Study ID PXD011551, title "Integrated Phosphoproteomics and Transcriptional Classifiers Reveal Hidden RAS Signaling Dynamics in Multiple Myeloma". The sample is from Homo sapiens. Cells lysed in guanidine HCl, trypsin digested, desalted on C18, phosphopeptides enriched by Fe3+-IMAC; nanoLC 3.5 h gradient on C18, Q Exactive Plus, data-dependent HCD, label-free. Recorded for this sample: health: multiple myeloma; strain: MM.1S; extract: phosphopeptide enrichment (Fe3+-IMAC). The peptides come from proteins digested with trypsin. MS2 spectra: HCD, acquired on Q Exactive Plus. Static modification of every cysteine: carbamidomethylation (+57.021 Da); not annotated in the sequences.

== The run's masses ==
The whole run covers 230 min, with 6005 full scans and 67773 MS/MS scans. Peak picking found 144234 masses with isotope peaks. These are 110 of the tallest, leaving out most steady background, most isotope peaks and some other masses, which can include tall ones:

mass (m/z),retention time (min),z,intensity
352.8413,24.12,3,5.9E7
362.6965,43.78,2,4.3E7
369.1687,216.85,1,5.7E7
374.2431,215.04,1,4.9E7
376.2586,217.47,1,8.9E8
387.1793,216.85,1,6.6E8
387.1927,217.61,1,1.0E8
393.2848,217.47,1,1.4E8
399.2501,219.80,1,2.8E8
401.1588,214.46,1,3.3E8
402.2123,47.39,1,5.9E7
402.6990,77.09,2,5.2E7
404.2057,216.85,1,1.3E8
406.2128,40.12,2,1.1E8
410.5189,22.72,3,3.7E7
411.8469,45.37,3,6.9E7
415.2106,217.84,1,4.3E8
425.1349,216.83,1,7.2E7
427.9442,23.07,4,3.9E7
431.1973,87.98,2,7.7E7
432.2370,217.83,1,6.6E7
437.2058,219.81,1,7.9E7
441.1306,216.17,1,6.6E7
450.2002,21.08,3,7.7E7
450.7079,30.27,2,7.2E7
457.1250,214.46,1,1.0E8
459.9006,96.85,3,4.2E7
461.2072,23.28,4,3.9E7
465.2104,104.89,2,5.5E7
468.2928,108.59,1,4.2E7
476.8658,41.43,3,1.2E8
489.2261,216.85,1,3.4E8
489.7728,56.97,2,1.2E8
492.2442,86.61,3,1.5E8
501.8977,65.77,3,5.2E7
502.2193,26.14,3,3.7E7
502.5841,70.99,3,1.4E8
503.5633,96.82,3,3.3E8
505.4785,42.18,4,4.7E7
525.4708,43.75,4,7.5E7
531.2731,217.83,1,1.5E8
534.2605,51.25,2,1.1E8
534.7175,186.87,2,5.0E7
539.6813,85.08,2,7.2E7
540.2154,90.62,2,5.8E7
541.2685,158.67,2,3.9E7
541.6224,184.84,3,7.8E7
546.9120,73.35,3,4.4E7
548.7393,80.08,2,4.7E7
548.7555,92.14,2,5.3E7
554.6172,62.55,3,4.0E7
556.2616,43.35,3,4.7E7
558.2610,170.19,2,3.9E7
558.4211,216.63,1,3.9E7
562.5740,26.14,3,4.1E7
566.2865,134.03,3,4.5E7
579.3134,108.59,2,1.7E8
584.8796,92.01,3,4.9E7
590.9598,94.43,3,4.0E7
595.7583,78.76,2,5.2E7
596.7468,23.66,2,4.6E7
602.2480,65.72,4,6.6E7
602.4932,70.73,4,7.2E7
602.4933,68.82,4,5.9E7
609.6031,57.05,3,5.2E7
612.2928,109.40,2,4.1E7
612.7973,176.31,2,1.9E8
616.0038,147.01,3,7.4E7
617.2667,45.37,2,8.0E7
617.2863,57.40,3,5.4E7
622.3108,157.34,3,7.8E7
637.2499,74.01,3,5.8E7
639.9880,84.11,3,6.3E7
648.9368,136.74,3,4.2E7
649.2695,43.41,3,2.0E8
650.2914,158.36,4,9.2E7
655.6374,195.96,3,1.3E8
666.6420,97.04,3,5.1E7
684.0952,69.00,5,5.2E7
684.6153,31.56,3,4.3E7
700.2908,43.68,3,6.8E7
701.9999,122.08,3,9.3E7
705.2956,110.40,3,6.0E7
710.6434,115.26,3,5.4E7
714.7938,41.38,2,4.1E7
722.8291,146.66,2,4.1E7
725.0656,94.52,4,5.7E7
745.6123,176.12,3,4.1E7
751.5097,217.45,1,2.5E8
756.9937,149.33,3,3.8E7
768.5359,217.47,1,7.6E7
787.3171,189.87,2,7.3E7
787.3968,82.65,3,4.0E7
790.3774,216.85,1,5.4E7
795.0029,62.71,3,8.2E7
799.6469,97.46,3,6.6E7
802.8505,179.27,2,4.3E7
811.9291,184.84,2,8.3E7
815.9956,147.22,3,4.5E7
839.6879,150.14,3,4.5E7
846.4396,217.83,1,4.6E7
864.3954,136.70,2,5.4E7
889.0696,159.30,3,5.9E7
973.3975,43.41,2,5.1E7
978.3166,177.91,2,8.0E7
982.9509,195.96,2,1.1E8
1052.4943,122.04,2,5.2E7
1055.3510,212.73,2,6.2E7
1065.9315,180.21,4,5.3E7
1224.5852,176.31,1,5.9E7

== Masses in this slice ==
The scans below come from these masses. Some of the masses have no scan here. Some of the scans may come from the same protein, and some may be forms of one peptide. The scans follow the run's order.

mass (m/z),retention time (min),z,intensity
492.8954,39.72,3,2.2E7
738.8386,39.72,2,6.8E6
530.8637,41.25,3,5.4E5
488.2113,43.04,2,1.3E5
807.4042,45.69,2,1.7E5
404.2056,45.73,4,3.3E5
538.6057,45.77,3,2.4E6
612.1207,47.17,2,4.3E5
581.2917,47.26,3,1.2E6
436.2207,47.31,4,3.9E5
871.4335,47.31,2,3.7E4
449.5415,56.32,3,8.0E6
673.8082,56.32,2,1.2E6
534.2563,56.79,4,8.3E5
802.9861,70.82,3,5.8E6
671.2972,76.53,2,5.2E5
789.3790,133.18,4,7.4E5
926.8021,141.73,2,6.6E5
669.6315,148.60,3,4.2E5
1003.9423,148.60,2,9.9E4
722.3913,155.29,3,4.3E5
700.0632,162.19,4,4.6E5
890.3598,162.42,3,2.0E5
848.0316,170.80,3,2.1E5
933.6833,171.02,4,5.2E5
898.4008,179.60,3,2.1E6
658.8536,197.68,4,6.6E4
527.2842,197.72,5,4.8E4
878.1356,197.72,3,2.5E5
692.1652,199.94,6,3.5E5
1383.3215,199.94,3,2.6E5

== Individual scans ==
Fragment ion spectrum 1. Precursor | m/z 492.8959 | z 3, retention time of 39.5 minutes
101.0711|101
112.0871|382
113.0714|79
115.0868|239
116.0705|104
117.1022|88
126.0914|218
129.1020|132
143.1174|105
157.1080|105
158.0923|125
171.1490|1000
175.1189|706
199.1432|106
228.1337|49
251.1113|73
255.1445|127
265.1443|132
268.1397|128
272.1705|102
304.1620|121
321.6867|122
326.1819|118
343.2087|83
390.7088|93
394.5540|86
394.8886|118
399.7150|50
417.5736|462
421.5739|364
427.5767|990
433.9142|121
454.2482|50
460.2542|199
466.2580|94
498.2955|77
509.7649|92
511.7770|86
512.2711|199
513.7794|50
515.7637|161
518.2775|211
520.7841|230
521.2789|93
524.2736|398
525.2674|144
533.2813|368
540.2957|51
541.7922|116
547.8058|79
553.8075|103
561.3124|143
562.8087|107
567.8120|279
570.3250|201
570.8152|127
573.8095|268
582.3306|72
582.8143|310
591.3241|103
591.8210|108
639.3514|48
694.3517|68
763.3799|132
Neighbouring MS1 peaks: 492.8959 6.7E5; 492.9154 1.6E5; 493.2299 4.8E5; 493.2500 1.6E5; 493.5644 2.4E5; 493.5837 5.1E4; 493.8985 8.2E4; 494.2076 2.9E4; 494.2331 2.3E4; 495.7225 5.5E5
Ranked matches:
1) VVQRSS[Phospho]LS[Phospho]RER 0.70
2) VVQRS[Phospho]SLS[Phospho]RER 0.30
The doubt is over which residue is modified.
Identified fragments under the best match:
101.0711 imm Q
112.0871 imm R-NH3
157.1080 y1-H2O
158.0923 y1-NH3
171.1490 a2
175.1189 y1
199.1432 b2
265.1443 y4-H3PO4(2+)
304.1620 y2
321.6867 y5-H3PO4(2+)
460.2542 y3
570.3250 b5
639.3514 b6-H3PO4

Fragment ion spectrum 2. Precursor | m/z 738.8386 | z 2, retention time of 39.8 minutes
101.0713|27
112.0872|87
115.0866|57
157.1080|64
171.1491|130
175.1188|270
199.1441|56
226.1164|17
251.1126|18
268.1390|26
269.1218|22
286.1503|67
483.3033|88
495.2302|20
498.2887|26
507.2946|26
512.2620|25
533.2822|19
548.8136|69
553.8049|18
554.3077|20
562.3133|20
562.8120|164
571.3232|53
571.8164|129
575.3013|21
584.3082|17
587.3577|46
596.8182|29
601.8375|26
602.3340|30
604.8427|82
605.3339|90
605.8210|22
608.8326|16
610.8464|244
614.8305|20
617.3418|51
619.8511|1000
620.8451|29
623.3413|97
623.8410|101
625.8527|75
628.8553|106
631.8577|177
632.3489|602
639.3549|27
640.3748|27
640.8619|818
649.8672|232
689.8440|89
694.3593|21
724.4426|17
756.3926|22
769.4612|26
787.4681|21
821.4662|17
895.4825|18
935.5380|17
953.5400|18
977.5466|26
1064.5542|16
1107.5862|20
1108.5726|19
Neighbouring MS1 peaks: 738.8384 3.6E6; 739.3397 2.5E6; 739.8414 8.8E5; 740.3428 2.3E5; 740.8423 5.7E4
Ranked matches:
1) VVQRS[Phospho]SLS[Phospho]RER 0.45
2) VVQRSS[Phospho]LS[Phospho]RER 0.40
3) something else 0.15
The doubt is over which residue is modified.
Identified fragments under the best match:
101.0713 imm Q
112.0872 imm R-NH3
157.1080 y1-H2O
171.1491 a2
175.1188 y1
199.1441 b2
286.1503 y2-H2O
483.3033 b4
639.3549 b6-H3PO4
689.8440 prec-H3PO4(2+)

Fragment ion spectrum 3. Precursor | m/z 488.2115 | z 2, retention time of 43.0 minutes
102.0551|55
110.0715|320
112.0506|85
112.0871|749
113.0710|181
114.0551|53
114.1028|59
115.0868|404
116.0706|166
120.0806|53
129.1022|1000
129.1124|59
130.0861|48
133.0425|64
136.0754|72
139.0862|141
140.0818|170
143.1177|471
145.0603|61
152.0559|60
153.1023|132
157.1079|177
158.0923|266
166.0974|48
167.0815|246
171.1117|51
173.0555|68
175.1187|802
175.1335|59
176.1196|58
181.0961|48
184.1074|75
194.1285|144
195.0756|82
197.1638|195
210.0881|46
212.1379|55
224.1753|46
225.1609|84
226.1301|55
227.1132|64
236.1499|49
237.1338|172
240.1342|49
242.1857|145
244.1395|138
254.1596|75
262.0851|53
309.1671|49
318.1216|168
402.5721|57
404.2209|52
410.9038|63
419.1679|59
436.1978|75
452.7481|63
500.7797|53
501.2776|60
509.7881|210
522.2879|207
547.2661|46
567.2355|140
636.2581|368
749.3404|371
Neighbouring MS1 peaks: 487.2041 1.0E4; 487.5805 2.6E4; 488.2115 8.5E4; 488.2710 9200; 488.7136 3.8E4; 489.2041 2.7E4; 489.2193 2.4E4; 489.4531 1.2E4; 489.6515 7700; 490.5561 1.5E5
Ranked matches:
1) KLS[Phospho]MTCR 0.99
Identified fragments:
112.0871 imm R-NH3
129.1124 imm R
133.0425 imm C(cam)
157.1079 y1-H2O
158.0923 y1-NH3
175.1187 y1
224.1753 b2-H2O
225.1609 b2-NH3
242.1857 b2
318.1216 y2-NH3
419.1679 y3-NH3
436.1978 y3
567.2355 y4
636.2581 y5-H3PO4
749.3404 y6-H3PO4

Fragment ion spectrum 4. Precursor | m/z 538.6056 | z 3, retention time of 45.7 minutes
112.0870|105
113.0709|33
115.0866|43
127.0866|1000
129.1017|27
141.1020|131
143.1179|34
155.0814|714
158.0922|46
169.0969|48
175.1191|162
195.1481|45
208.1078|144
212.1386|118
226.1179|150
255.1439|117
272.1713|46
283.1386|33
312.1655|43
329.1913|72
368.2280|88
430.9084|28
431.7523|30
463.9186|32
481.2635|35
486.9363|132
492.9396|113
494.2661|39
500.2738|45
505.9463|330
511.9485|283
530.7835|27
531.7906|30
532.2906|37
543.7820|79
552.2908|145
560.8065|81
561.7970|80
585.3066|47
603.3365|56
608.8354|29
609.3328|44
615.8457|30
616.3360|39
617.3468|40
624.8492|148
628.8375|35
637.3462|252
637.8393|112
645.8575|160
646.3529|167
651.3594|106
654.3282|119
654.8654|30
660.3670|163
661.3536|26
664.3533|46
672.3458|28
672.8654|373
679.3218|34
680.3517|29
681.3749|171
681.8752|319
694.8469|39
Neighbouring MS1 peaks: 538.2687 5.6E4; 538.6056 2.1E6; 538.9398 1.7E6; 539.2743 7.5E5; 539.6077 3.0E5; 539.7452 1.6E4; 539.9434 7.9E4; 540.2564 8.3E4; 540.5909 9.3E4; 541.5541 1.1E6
Ranked matches:
1) GPAGLGPRRS[Phospho]QQGPR 0.99
Identified fragments:
112.0870 imm R-NH3
127.0866 a2
141.1020 PA-CO internal
155.0814 b2
158.0922 y1-NH3
169.0969 PA internal
175.1191 y1
208.1078 b3-H2O
226.1179 b3
255.1439 y2-NH3
272.1713 y2
283.1386 b4
312.1655 y3-NH3
329.1913 y3
431.7523 b9(2+)
505.9463 prec-H3PO4(3+)
532.2906 b7-H2O
560.8065 y10-H3PO4(2+)
585.3066 y5
617.3468 y11-H3PO4(2+)
645.8575 y12-H3PO4(2+)
654.3282 y6-H3PO4
681.3749 y13-H3PO4(2+)
694.8469 y12(2+)

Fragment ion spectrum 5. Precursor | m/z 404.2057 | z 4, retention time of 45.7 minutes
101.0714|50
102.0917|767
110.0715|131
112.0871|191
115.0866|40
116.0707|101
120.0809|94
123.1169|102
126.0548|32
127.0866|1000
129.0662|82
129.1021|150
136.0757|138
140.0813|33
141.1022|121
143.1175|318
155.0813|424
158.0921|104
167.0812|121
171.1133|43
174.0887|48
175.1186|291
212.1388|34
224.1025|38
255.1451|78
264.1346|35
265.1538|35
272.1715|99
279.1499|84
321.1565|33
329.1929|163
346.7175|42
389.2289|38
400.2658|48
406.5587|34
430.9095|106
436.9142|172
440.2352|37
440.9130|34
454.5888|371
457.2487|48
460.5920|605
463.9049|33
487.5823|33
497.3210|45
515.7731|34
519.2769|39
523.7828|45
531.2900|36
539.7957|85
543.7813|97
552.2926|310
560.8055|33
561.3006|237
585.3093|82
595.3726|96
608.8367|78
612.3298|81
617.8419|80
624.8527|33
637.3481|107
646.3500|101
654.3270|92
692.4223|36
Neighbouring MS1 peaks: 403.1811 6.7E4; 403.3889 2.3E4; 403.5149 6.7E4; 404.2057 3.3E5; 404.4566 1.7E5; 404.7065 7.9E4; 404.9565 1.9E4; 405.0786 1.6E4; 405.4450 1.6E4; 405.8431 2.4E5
The same neutral mass as scan 4, in a different charge state and at about the same time. The peaks in common include that scan's b2, y1, y2, y3 and y5.
Ranked matches:
1) GPAGLGPRRS[Phospho]QQGPR 0.99
Identified fragments:
101.0714 imm Q
112.0871 imm R-NH3
127.0866 a2
155.0813 b2
158.0921 y1-NH3
175.1186 y1
255.1451 y2-NH3
272.1715 y2
329.1929 y3
457.2487 y4
560.8055 y10-H3PO4(2+)
585.3093 y5
654.3270 y6-H3PO4

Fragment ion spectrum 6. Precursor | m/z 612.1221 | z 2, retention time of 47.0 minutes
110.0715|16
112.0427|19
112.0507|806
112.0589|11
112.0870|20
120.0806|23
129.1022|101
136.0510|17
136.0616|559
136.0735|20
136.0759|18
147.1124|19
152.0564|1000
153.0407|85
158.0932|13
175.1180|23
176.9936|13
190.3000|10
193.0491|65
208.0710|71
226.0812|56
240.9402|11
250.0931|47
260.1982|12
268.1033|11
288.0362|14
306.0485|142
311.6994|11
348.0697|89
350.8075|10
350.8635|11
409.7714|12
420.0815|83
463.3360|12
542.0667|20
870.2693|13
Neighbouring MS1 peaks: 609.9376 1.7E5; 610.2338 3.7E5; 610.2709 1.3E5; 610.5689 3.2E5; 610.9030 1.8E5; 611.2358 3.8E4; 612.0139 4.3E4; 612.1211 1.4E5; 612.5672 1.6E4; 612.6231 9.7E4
Ranked matches: unknown

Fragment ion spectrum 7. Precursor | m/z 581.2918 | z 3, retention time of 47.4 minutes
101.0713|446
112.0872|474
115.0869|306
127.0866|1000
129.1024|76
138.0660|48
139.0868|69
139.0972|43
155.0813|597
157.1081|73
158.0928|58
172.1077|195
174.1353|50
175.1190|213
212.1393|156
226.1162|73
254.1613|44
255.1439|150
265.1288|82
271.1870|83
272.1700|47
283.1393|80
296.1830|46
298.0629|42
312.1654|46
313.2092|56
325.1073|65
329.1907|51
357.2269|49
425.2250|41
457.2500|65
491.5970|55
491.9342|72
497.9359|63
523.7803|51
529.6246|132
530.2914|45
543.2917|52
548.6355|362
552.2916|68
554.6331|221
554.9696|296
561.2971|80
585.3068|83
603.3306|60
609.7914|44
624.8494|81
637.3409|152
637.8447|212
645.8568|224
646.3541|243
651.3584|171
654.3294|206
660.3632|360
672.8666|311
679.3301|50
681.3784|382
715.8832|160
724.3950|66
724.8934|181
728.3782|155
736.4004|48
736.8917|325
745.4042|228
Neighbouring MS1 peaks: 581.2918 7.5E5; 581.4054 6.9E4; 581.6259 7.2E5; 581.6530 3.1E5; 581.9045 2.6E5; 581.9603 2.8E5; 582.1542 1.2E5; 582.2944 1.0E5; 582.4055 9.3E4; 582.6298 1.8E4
Ranked matches:
1) GPQAGLGPRRS[Phospho]QQGPR 0.99
Identified fragments:
101.0713 imm Q
112.0872 imm R-NH3
127.0866 a2
155.0813 b2
157.1081 y1-H2O
158.0928 y1-NH3
175.1190 y1
254.1613 y2-H2O
255.1439 a3
265.1288 b3-H2O
272.1700 y2
283.1393 b3
312.1654 y3-NH3
329.1907 y3
457.2500 y4
530.2914 b11-H3PO4(2+)
548.6355 prec-H3PO4(3+)
585.3068 y5
609.7914 y10(2+)
645.8568 y12-H3PO4(2+)
646.3541 y12-H3PO4(2+) iso1
654.3294 y6-H3PO4
681.3784 y13-H3PO4(2+)
745.4042 y14-H3PO4(2+)

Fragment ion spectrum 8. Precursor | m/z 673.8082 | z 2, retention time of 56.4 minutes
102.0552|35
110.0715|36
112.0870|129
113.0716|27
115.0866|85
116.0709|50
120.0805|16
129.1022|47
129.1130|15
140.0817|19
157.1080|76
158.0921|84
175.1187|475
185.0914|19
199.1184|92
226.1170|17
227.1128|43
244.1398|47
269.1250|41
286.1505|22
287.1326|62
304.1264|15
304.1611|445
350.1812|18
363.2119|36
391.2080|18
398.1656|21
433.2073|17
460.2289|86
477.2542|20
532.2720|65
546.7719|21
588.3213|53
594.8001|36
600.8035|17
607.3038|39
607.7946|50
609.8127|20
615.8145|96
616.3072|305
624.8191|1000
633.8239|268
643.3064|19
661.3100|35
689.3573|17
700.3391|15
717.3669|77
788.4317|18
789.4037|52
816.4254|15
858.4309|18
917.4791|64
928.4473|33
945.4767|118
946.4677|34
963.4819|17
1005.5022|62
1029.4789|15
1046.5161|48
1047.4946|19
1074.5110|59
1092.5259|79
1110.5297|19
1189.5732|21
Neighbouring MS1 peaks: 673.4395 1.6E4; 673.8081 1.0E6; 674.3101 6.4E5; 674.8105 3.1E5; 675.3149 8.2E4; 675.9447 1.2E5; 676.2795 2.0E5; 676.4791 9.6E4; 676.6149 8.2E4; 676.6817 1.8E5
Ranked matches:
1) RSFS[Phospho]KEVEER 0.99
Identified fragments:
102.0552 imm E
112.0870 imm R-NH3
120.0805 imm F
129.1130 a1
157.1080 y1-H2O
158.0921 y1-NH3
175.1187 y1
227.1128 b2-NH3
244.1398 b2
286.1505 y2-H2O
287.1326 y2-NH3
304.1611 y2
363.2119 a3
391.2080 b3
433.2073 y3
460.2289 b4-H3PO4
532.2720 y4
546.7719 y9-H3PO4(2+)
588.3213 b5-H3PO4
624.8191 prec-H3PO4(2+)
643.3064 y5-H2O
661.3100 y5
717.3669 b6-H3PO4
789.4037 y6
858.4309 y7-H3PO4
945.4767 b8-H3PO4
1005.5022 y8-H3PO4
1074.5110 b9-H3PO4
1092.5259 y9-H3PO4

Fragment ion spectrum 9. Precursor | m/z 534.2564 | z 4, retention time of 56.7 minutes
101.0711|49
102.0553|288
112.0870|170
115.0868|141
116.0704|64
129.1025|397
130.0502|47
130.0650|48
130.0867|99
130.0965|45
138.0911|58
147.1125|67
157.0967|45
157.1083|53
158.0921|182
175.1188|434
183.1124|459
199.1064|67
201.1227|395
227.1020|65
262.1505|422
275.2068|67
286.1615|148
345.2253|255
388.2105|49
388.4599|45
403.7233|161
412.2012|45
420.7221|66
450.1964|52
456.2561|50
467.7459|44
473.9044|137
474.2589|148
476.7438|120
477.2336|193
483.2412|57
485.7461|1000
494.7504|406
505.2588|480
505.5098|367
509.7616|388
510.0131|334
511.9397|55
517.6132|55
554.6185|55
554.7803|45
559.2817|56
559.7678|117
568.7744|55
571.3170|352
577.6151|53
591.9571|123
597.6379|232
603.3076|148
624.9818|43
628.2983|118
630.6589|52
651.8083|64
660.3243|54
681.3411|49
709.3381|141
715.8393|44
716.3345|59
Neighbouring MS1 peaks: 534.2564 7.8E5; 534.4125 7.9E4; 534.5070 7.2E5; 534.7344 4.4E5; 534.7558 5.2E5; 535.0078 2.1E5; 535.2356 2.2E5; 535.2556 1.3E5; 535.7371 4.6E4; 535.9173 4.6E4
Ranked matches:
1) EVEERS[Phospho]RERPSQPEGLR 0.50
2) EVEERSRERPS[Phospho]QPEGLR 0.40
The doubt is over which residue is modified.
Identified fragments under the best match:
101.0711 imm Q
102.0553 a1
112.0870 imm R-NH3
157.1083 y1-H2O
158.0921 y1-NH3
175.1188 y1
201.1227 a2
286.1615 y5(2+)
345.2253 y3
450.1964 b10(3+)
456.2561 y4-H2O
474.2589 y4
509.7616 prec-H3PO4(4+)
510.0131 prec-H3PO4(4+) iso1
571.3170 y5

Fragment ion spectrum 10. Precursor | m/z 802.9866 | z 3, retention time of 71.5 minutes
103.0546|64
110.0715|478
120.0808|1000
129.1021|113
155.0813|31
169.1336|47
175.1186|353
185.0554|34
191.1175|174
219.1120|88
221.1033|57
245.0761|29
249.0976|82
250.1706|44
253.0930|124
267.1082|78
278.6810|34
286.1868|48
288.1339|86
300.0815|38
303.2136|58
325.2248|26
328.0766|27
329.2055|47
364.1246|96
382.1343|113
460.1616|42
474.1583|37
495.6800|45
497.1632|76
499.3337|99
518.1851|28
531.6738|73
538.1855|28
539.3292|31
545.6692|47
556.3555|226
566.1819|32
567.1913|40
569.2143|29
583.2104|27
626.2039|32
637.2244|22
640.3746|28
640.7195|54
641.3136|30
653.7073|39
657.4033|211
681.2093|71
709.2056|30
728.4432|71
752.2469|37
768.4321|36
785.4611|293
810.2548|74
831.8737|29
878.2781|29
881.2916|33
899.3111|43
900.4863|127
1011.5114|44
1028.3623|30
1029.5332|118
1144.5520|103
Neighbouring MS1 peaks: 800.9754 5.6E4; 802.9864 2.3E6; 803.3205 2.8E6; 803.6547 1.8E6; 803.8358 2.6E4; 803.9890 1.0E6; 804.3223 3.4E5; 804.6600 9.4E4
Ranked matches: no confident match

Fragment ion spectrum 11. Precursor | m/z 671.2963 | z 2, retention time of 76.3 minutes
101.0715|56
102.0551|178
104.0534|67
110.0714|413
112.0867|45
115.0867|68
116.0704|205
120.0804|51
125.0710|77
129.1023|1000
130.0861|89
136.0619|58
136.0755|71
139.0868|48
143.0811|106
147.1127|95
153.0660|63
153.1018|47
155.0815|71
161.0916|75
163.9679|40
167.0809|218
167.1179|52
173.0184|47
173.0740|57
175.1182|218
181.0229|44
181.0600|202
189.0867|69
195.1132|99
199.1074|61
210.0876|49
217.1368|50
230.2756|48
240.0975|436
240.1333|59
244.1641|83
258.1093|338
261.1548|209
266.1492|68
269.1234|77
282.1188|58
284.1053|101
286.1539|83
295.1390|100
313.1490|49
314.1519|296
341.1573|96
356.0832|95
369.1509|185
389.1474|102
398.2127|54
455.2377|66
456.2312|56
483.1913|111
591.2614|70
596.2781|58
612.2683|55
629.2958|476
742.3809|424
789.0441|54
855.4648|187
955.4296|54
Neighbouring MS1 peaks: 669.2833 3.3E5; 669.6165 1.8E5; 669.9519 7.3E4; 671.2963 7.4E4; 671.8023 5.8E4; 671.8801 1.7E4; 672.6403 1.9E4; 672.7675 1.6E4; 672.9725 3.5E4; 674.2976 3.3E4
Ranked matches:
1) STS[Phospho]MLISSGHNK 0.75
2) S[Phospho]TSMLISSGHNK 0.10
3) ST[Phospho]SMLISSGHNK 0.10
The doubt is over which residue is modified.
Identified fragments under the best match:
104.0534 imm M
110.0714 imm H
129.1023 y1-H2O
130.0861 y1-NH3
147.1127 y1
161.0916 a2
189.0867 b2
258.1093 b3-H3PO4
261.1548 y2
282.1188 SGH internal
356.0832 b3
369.1509 SSGH internal
389.1474 b4-H3PO4
398.2127 y3
455.2377 y4
612.2683 y6-NH3
629.2958 y6
742.3809 y7
855.4648 y8

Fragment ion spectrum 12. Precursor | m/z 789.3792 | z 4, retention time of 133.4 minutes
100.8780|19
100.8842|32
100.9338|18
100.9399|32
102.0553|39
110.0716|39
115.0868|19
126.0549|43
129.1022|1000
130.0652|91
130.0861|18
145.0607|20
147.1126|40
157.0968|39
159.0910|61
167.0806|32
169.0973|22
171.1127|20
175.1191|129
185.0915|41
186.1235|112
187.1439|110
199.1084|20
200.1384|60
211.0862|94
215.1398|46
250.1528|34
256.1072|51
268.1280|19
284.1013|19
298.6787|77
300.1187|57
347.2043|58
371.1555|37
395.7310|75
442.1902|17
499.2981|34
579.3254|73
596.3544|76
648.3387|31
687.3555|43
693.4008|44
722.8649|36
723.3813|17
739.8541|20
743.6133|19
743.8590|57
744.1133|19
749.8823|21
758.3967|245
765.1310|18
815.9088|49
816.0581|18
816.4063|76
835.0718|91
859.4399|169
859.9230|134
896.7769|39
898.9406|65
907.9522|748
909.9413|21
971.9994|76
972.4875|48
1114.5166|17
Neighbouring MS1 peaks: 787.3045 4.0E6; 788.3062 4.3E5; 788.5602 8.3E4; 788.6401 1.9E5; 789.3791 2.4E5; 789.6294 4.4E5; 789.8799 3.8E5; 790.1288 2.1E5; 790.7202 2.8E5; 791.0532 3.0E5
Ranked matches:
1) LS[Phospho]WGKGSSGGSGAKPSDAASEAARPATSTLNR 0.35
2) LSWGKGS[Phospho]SGGSGAKPSDAASEAARPATSTLNR 0.25
3) LSWGKGSS[Phospho]GGSGAKPSDAASEAARPATSTLNR 0.20
4) LSWGKGSSGGS[Phospho]GAKPSDAASEAARPATSTLNR 0.10
The doubt is over which residue is modified.
Identified fragments under the best match:
102.0553 imm E
159.0910 imm W
175.1191 y1
300.1187 PSD internal
371.1555 PSDA internal
442.1902 b8(2+)
579.3254 y11(2+)
648.3387 y19(3+)
687.3555 y13(2+)
722.8649 y14(2+)
749.8823 y15-NH3(2+)
758.3967 y15(2+)
815.9088 y16(2+)
816.0581 y26(3+)
816.4063 y16(2+) iso1
835.0718 y27(3+)
859.4399 y17(2+)
896.7769 y29(3+)
898.9406 y18-H2O(2+)
907.9522 y18(2+)
971.9994 y19(2+)
1114.5166 b13-H3PO4

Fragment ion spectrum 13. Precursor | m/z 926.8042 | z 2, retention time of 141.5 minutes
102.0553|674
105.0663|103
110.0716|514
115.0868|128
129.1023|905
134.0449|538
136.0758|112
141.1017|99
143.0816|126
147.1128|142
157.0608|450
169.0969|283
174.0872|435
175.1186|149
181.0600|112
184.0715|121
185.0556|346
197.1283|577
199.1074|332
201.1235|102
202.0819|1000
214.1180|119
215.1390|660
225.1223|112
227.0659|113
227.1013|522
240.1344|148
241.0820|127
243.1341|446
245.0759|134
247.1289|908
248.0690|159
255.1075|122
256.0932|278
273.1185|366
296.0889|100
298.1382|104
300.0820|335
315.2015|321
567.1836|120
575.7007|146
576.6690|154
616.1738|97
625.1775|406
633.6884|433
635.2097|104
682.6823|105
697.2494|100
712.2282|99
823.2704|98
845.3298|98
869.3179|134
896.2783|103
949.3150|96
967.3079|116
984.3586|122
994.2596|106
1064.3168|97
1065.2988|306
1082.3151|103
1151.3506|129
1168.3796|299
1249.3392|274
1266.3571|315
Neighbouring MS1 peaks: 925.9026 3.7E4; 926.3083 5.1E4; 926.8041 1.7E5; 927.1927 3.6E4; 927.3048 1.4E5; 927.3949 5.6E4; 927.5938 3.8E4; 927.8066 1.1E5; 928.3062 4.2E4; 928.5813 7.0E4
Ranked matches:
1) NSATCHS[Phospho]EDS[Phospho]DLEID 0.85
2) NSAT[Phospho]CHSEDS[Phospho]DLEID 0.10
The doubt is over which residue is modified.
Identified fragments under the best match:
102.0553 imm E
110.0716 imm H
134.0449 y1
174.0872 a2
184.0715 b2-H2O
185.0556 b2-NH3
202.0819 b2
215.1390 LE-CO internal
225.1223 LE-H2O internal
227.0659 ED-H2O internal
243.1341 LE internal
245.0759 ED internal
247.1289 y2
255.1075 b3-H2O
256.0932 b3-NH3
273.1185 b3
625.1775 b10(2+)
633.6884 b11-H3PO4(2+)
682.6823 b11(2+)
869.3179 b8-H3PO4
967.3079 b8
984.3586 b9-H3PO4
1064.3168 b9-H2O
1065.2988 b9-NH3
1082.3151 b9
1151.3506 b10-H3PO4
1249.3392 b10
1266.3571 b11-H3PO4

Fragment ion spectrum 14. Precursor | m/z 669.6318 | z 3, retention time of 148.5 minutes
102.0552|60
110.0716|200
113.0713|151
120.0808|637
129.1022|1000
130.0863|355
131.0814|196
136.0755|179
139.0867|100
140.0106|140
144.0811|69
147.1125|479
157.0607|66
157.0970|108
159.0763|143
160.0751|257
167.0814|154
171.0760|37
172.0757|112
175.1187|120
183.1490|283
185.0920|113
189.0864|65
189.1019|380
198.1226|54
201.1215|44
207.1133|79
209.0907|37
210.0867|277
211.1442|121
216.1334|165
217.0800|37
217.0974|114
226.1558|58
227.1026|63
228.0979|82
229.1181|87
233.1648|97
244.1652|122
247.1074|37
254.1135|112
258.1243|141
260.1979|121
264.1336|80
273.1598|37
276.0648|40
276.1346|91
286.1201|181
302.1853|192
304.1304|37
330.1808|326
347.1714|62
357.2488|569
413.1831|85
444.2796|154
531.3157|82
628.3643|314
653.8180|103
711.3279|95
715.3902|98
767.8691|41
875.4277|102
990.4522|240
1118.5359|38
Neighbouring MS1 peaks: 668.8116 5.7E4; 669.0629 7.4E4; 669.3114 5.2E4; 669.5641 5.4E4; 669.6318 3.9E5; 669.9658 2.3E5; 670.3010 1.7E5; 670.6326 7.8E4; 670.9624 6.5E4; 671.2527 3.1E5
Ranked matches:
1) ASS[Phospho]FLDTSKDCSPSSPLK 0.90
2) AS[Phospho]SFLDTSKDCSPSSPLK 0.10
The doubt is over which residue is modified.
Identified fragments under the best match:
120.0808 imm F
129.1022 y1-H2O
130.0863 y1-NH3
131.0814 a2
147.1125 y1
159.0763 b2
228.0979 b3-H3PO4
260.1979 y2
357.2488 y3
444.2796 y4
531.3157 y5
628.3643 y6
653.8180 y12(2+)
711.3279 y13(2+)
715.3902 y7
767.8691 y14(2+)
875.4277 y8
990.4522 y9
1118.5359 y10

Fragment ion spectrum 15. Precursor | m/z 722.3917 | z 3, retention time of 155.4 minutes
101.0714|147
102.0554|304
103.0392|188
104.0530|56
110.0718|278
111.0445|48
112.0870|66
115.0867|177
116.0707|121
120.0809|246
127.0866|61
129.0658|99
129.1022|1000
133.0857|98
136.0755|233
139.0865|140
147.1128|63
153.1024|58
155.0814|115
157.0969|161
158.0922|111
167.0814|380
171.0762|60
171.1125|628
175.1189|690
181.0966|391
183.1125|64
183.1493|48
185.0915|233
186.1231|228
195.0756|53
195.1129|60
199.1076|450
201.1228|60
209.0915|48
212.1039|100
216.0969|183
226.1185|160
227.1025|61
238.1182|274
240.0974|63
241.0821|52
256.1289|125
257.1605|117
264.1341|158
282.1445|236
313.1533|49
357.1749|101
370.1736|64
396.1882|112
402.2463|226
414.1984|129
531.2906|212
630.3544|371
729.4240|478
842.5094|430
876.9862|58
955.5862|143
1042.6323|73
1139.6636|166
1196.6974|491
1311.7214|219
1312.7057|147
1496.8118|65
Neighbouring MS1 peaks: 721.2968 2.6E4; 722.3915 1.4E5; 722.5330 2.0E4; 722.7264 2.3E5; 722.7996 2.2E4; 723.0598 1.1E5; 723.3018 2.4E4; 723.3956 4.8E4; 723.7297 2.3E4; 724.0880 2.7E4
Ranked matches:
1) PTTNPSAGKDGPSLLVVEQVR 0.99
Identified fragments:
101.0714 imm Q
102.0554 imm E
112.0870 imm R-NH3
127.0866 GP-CO internal
129.0658 AG internal
155.0814 GP internal
157.0969 PS-CO internal
158.0922 y1-NH3
167.0814 PS-H2O internal
171.1125 a2
175.1189 y1
181.0966 b2-H2O
183.1125 SL-H2O internal
185.0915 PS internal
186.1231 GK internal
199.1076 b2
201.1228 SL internal
212.1039 NP internal
216.0969 TN internal
238.1182 PSA-H2O internal
256.1289 PSA internal
257.1605 y2-NH3
282.1445 b3-H2O
313.1533 TNP internal
357.1749 VEQ internal
370.1736 NPSA internal
396.1882 b4-H2O
402.2463 y3
414.1984 b4
531.2906 y4
630.3544 y5
729.4240 y6
842.5094 y7
955.5862 y8
1042.6323 y9
1196.6974 y11
1311.7214 y12

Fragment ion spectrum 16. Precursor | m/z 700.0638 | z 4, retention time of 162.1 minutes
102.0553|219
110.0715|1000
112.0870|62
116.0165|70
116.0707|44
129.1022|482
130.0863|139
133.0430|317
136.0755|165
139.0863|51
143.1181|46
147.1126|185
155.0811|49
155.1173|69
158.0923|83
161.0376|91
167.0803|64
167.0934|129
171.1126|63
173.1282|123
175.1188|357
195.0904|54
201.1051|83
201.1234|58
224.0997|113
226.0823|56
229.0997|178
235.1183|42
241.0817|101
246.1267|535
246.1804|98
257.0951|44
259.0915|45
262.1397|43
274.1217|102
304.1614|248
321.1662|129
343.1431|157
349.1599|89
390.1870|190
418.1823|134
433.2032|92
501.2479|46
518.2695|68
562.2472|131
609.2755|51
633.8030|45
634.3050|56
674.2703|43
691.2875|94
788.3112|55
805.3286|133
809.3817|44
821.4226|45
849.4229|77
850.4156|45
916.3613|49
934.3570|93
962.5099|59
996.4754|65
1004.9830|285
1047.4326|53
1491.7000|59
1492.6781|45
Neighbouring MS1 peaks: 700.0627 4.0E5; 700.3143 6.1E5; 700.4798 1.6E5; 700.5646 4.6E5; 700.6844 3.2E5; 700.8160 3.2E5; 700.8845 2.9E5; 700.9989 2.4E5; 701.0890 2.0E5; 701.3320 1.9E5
Ranked matches:
1) CLS[Phospho]PGGHPTYRPAYLLENEEEER 0.98
Identified fragments:
102.0553 imm E
110.0715 imm H
112.0870 imm R-NH3
133.0430 a1
136.0755 imm Y
155.0811 PG internal
158.0923 y1-NH3
175.1188 y1
235.1183 HP internal
241.0817 EE-H2O internal
246.1267 a2
259.0915 EE internal
274.1217 b2
304.1614 y2
343.1431 b3-H3PO4
349.1599 PGGH internal
433.2032 y3
518.2695 PTYR internal
562.2472 y4
691.2875 y5
788.3112 y6-NH3
805.3286 y6
916.3613 y7-H2O
996.4754 y16-NH3(2+)
1004.9830 y16(2+)
1491.7000 y12

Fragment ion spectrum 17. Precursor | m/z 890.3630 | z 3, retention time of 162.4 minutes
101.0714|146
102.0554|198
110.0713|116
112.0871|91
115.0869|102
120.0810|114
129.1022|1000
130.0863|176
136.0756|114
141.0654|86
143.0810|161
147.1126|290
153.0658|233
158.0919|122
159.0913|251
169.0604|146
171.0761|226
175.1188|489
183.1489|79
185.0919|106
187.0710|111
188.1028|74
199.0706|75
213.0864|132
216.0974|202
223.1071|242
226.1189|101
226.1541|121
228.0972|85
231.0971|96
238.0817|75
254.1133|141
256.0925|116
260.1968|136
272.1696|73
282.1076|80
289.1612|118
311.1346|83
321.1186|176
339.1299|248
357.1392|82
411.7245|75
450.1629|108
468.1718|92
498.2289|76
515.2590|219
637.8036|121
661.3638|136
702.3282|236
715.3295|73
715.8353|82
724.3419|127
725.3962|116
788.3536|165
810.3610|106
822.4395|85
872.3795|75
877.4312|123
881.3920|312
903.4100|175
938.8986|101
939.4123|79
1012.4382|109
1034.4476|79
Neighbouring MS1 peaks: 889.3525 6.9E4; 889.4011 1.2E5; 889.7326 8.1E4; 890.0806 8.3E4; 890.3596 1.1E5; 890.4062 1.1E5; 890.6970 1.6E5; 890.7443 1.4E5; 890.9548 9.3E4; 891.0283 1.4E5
Ranked matches:
1) EGSTEFDWGDETS[Phospho]RDSEASSVAAR 0.50
2) EGSTEFDWGDET[Phospho]SRDSEASSVAAR 0.25
3) EGSTEFDWGDETSRDS[Phospho]EASSVAAR 0.10
The doubt is over which residue is modified.
Identified fragments under the best match:
102.0554 a1
112.0871 imm R-NH3
120.0810 imm F
158.0919 y1-NH3
159.0913 imm W
169.0604 b2-H2O
175.1188 y1
187.0710 b2
256.0925 b3-H2O
357.1392 b4-H2O
661.3638 y7
724.3419 y14-H3PO4(2+)
810.3610 y16-H3PO4(2+)
877.4312 y9
903.4100 y17-H3PO4(2+)
1034.4476 y19-H3PO4(2+)

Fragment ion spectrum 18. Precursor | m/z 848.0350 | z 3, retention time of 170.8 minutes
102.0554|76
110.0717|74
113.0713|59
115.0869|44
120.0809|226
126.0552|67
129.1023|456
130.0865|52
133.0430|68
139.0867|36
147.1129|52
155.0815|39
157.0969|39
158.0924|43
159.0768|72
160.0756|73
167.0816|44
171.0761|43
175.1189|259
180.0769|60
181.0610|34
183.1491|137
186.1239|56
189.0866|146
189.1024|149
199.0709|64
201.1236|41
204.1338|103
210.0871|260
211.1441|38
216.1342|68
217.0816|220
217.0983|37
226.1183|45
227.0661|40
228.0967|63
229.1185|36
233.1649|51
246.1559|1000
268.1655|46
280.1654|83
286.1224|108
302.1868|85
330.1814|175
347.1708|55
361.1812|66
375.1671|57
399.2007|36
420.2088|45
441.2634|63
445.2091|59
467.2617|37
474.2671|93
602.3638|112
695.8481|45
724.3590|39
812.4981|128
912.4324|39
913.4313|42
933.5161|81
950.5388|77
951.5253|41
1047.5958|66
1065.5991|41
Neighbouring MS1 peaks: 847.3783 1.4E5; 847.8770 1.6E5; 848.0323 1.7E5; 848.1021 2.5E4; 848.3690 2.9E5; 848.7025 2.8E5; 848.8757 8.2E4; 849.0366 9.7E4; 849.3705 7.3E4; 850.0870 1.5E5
Ranked matches:
1) ASSFLDTSKDCS[Phospho]PSS[Phospho]PLKLDAR 0.65
2) ASSFLDTS[Phospho]KDCSPSS[Phospho]PLKLDAR 0.10
3) ASSFLDT[Phospho]SKDCSPSS[Phospho]PLKLDAR 0.05
4) something else 0.20
The doubt is over which residue is modified.
Identified fragments under the best match:
120.0809 imm F
133.0430 imm C(cam)
158.0924 y1-NH3
159.0768 b2
175.1189 y1
228.0967 b3-H2O
246.1559 y2
361.1812 y3
375.1671 b4-H2O
441.2634 y8-H3PO4(2+)
474.2671 y4
602.3638 y5
812.4981 y7
1065.5991 y10-H3PO4

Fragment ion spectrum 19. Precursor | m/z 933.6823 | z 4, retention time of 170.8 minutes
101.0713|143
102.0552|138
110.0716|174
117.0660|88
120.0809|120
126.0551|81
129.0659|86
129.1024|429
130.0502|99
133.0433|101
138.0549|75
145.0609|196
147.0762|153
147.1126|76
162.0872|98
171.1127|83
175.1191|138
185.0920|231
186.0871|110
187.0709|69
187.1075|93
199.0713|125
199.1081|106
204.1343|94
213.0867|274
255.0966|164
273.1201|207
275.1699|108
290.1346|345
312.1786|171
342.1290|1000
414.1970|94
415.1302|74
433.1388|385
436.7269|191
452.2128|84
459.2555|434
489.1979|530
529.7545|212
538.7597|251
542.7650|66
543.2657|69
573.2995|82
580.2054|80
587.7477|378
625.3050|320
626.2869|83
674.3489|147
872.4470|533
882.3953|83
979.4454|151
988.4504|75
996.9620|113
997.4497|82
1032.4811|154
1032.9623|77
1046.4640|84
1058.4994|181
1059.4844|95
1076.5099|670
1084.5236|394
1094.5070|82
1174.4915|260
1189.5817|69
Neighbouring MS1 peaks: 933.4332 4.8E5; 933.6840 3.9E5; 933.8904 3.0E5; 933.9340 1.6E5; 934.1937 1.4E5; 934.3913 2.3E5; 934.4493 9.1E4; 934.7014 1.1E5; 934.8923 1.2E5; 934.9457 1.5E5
Ranked matches:
1) KYT[Phospho]LENKEEGSLSDTEADAVSGQLPDPTTNPSAGK isolated at M+2 0.30
2) KYTLENKEEGS[Phospho]LSDTEADAVSGQLPDPTTNPSAGK isolated at M+2 0.25
3) KYTLENKEEGSLS[Phospho]DTEADAVSGQLPDPTTNPSAGK isolated at M+2 0.20
4) KY[Phospho]TLENKEEGSLSDTEADAVSGQLPDPTTNPSAGK isolated at M+2 0.10
5) something else 0.15
The doubt is over which residue is modified.
Identified fragments under the best match:
101.0713 imm Q
102.0552 imm E
129.1024 y1-H2O
147.1126 y1
187.1075 y2-NH3
204.1343 y2
273.1201 SGQ internal
275.1699 y3
414.1970 PTTN internal
436.7269 y9(2+)
459.2555 y5
542.7650 y11(2+)
543.2657 y11(2+) iso1
573.2995 y6
674.3489 y7
872.4470 y9
996.9620 b18-H3PO4(2+)
1032.4811 b19-H3PO4(2+)
1084.5236 y11

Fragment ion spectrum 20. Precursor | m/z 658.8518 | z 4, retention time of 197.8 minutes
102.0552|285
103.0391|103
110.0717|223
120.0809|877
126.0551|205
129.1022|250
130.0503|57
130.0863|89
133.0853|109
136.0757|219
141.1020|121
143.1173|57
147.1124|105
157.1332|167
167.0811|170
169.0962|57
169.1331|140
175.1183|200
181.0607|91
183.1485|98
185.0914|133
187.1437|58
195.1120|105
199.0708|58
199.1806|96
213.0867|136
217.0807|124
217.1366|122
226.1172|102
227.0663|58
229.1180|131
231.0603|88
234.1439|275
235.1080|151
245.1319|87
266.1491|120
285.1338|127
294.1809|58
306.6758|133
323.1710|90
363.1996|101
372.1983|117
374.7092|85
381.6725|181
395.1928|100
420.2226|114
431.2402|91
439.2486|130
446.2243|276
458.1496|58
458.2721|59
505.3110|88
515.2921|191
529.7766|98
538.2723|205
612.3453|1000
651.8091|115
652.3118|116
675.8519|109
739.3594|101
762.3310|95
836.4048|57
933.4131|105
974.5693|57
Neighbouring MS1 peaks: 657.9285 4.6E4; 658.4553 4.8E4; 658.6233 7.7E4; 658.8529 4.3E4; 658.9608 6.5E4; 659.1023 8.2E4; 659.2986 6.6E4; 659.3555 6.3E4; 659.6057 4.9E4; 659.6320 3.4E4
Ranked matches:
1) SRQPS[Phospho]PLLLLPPPAGLTSDPGPSVR 0.85
2) something else 0.15
Identified fragments:
175.1183 y1
226.1172 PAG internal
266.1491 PPA internal
306.6758 y6(2+)
323.1710 PPAG internal
363.1996 PPPA internal
372.1983 b3
374.7092 b7-H3PO4(2+)
420.2226 PPPAG internal
458.2721 y4
515.2921 y5
538.2723 b5-H3PO4
612.3453 y6
675.8519 y14(2+)
974.5693 b9-H3PO4

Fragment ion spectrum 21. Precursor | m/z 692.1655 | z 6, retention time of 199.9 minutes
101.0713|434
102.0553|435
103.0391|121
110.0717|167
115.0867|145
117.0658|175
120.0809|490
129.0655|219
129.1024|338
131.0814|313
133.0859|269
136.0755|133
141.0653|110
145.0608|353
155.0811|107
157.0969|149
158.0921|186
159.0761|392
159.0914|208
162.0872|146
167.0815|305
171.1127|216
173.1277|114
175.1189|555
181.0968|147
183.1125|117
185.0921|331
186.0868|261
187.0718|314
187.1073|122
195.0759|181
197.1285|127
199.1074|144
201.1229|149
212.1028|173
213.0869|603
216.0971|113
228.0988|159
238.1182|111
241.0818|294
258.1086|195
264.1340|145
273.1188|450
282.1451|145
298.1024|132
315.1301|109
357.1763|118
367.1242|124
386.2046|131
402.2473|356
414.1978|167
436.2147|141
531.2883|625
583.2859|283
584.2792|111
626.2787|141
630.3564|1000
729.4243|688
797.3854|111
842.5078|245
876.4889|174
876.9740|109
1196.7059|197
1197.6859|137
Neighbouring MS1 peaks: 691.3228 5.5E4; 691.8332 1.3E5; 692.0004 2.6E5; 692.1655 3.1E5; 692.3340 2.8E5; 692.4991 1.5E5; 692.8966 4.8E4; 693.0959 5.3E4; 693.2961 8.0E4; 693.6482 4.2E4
Ranked matches:
1) EEGSLS[Phospho]DTEADAVSGQLPDPTTNPSAGKDGPSLLVVEQVR isolated at M+2 0.25
2) EEGS[Phospho]LSDTEADAVSGQLPDPTTNPSAGKDGPSLLVVEQVR isolated at M+2 0.15
3) EEGSLSDTEADAVS[Phospho]GQLPDPTTNPSAGKDGPSLLVVEQVR isolated at M+2 0.10
4) EEGSLSDT[Phospho]EADAVSGQLPDPTTNPSAGKDGPSLLVVEQVR isolated at M+2 0.05
5) something else 0.45
The doubt is over which residue is modified.
Identified fragments under the best match:
101.0713 imm Q
102.0553 a1
158.0921 y1-NH3
175.1189 y1
216.0971 SAG internal
241.0818 b2-H2O
258.1086 ADA internal
273.1188 SGQ internal
298.1024 b3-H2O
357.1763 VEQ internal
386.2046 SGQL internal
402.2473 y3
414.1978 PTTN internal
531.2883 y4
626.2787 PDPTTN internal
630.3564 y5
729.4243 y6
842.5078 y7
876.4889 y17(2+)
1196.7059 y11

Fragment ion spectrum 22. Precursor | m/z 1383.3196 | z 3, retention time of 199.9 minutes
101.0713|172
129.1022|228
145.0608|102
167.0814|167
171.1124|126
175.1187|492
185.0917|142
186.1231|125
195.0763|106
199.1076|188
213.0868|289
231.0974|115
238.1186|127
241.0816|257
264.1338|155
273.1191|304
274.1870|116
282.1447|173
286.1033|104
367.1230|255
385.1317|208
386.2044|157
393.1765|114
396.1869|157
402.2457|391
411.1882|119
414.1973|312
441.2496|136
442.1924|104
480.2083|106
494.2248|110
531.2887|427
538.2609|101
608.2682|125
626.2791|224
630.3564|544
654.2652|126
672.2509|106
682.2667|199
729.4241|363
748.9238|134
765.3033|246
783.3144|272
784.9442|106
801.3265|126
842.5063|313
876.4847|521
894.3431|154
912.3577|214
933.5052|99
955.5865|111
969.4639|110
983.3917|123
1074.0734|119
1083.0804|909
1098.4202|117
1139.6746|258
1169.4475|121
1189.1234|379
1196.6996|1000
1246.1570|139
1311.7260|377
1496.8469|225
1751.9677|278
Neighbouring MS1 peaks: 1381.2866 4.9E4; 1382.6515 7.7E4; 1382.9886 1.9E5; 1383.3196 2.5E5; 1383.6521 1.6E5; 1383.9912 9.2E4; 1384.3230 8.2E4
Ranked matches:
1) EEGSLS[Phospho]DTEADAVSGQLPDPTTNPSAGKDGPSLLVVEQVR isolated at M+2 0.30
2) EEGS[Phospho]LSDTEADAVSGQLPDPTTNPSAGKDGPSLLVVEQVR isolated at M+2 0.30
3) EEGSLSDTEADAVS[Phospho]GQLPDPTTNPSAGKDGPSLLVVEQVR isolated at M+2 0.20
4) EEGSLSDT[Phospho]EADAVSGQLPDPTTNPSAGKDGPSLLVVEQVR isolated at M+2 0.05
The doubt is over which residue is modified.
Identified fragments under the best match:
101.0713 imm Q
145.0608 GS internal
167.0814 PS-H2O internal
171.1124 AV internal
175.1187 y1
185.0917 PS internal
186.1231 GK internal
199.1076 PT internal
213.0868 PD internal
231.0974 a2
241.0816 b2-H2O
273.1191 SGQ internal
274.1870 y2
385.1317 b4-H2O
386.2044 SGQL internal
402.2457 y3
411.1882 PDPT internal
414.1973 PTTN internal
531.2887 y4
626.2791 PDPTTN internal
630.3564 y5
729.4241 y6
748.9238 y14(2+)
801.3265 b8-H3PO4
842.5063 y7
876.4847 y17(2+)
933.5052 y18(2+)
955.5865 y8
1074.0734 y21-H2O(2+)
1083.0804 y21(2+)
1139.6746 y10
1189.1234 y23(2+)
1196.6996 y11
1311.7260 y12
1496.8469 y14
1751.9677 y17

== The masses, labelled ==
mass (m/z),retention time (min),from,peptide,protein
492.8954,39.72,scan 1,VVQRSS[Phospho]LS[Phospho]RER (site uncertain),EIF4G1
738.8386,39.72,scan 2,VVQRS[Phospho]SLS[Phospho]RER (site uncertain),EIF4G1
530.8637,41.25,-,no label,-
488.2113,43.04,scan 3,KLS[Phospho]MTCR,PDCL
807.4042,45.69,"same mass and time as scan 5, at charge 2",GPAGLGPRRS[Phospho]QQGPR,EIF4G1
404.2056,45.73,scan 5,GPAGLGPRRS[Phospho]QQGPR,EIF4G1
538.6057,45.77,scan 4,GPAGLGPRRS[Phospho]QQGPR,EIF4G1
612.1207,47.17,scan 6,no label,-
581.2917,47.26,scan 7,GPQAGLGPRRS[Phospho]QQGPR,a variant or close relative of EIF4G1
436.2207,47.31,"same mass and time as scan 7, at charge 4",GPQAGLGPRRS[Phospho]QQGPR,a variant or close relative of EIF4G1
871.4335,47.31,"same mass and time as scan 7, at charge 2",GPQAGLGPRRS[Phospho]QQGPR,a variant or close relative of EIF4G1
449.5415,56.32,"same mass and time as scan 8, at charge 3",RSFS[Phospho]KEVEER,EIF4G1
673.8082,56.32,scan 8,RSFS[Phospho]KEVEER,EIF4G1
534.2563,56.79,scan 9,EVEERS[Phospho]RERPSQPEGLR (site uncertain),EIF4G1
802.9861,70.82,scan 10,no label,-
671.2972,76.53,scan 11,STS[Phospho]MLISSGHNK (site uncertain),DMXL1
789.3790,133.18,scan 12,LS[Phospho]WGKGSSGGSGAKPSDAASEAARPATSTLNR (site uncertain),EIF4G1
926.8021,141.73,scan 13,NSATCHS[Phospho]EDS[Phospho]DLEID (site uncertain),PDCL
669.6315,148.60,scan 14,ASS[Phospho]FLDTSKDCSPSSPLK (site uncertain),DMXL1
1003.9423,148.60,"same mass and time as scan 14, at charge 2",ASS[Phospho]FLDTSKDCSPSSPLK (site uncertain),DMXL1
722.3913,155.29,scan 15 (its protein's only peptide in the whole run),PTTNPSAGKDGPSLLVVEQVR,LRRC47 (rests on one peptide)
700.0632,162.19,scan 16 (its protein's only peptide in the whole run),CLS[Phospho]PGGHPTYRPAYLLENEEEER,FLAD1 (rests on one peptide)
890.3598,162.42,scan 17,EGSTEFDWGDETS[Phospho]RDSEASSVAAR (site uncertain),CIC
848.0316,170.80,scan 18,ASSFLDTSKDCS[Phospho]PSS[Phospho]PLKLDAR (uncertain),"DMXL1, if the peptide is right"
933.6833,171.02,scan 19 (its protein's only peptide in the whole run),KYT[Phospho]LENKEEGSLSDTEADAVSGQLPDPTTNPSAGK isolated at M+2 (only a guess),"LRRC47, if the peptide is right (rests on one peptide)"
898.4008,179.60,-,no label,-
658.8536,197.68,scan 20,SRQPS[Phospho]PLLLLPPPAGLTSDPGPSVR,CIC
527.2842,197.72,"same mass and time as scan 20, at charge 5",SRQPS[Phospho]PLLLLPPPAGLTSDPGPSVR,CIC
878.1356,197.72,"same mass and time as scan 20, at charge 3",SRQPS[Phospho]PLLLLPPPAGLTSDPGPSVR,CIC
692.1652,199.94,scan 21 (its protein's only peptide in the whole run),EEGSLS[Phospho]DTEADAVSGQLPDPTTNPSAGKDGPSLLVVEQVR isolated at M+2 (only a guess),"LRRC47, if the peptide is right (rests on one peptide)"
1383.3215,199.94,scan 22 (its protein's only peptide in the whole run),EEGSLS[Phospho]DTEADAVSGQLPDPTTNPSAGKDGPSLLVVEQVR isolated at M+2 (site uncertain),LRRC47 (rests on one peptide)

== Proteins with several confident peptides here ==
- Scans 1, 2, 4, 5, 7, 8, 9 and 12: 6 peptides of Eukaryotic translation initiation factor 4 gamma 1 (EIF4G1, Q04637) or of its close relatives.
- Scans 3 and 13: 2 peptides of Phosducin-like protein (PDCL, Q13371). These scans cover residues 90-96 and 287-301 of its 301 residues.
- Scans 11 and 14: 2 peptides of DmX-like protein 1 (DMXL1, Q9Y485). These scans cover residues 572-583 and 1894-1911 of its 3027 residues. Scan 18 may belong here too.
- Scans 15 and 22: 2 peptides of Leucine-rich repeat-containing protein 47 (LRRC47, Q8N1G4). These scans cover residues 515-554 of its 583 residues. Scans 19 and 21 may belong here too.
- Scans 17 and 20: 2 peptides of Protein capicua homolog (CIC, Q96RK0). These scans cover residues 553-576 and 776-800 of its 2517 residues.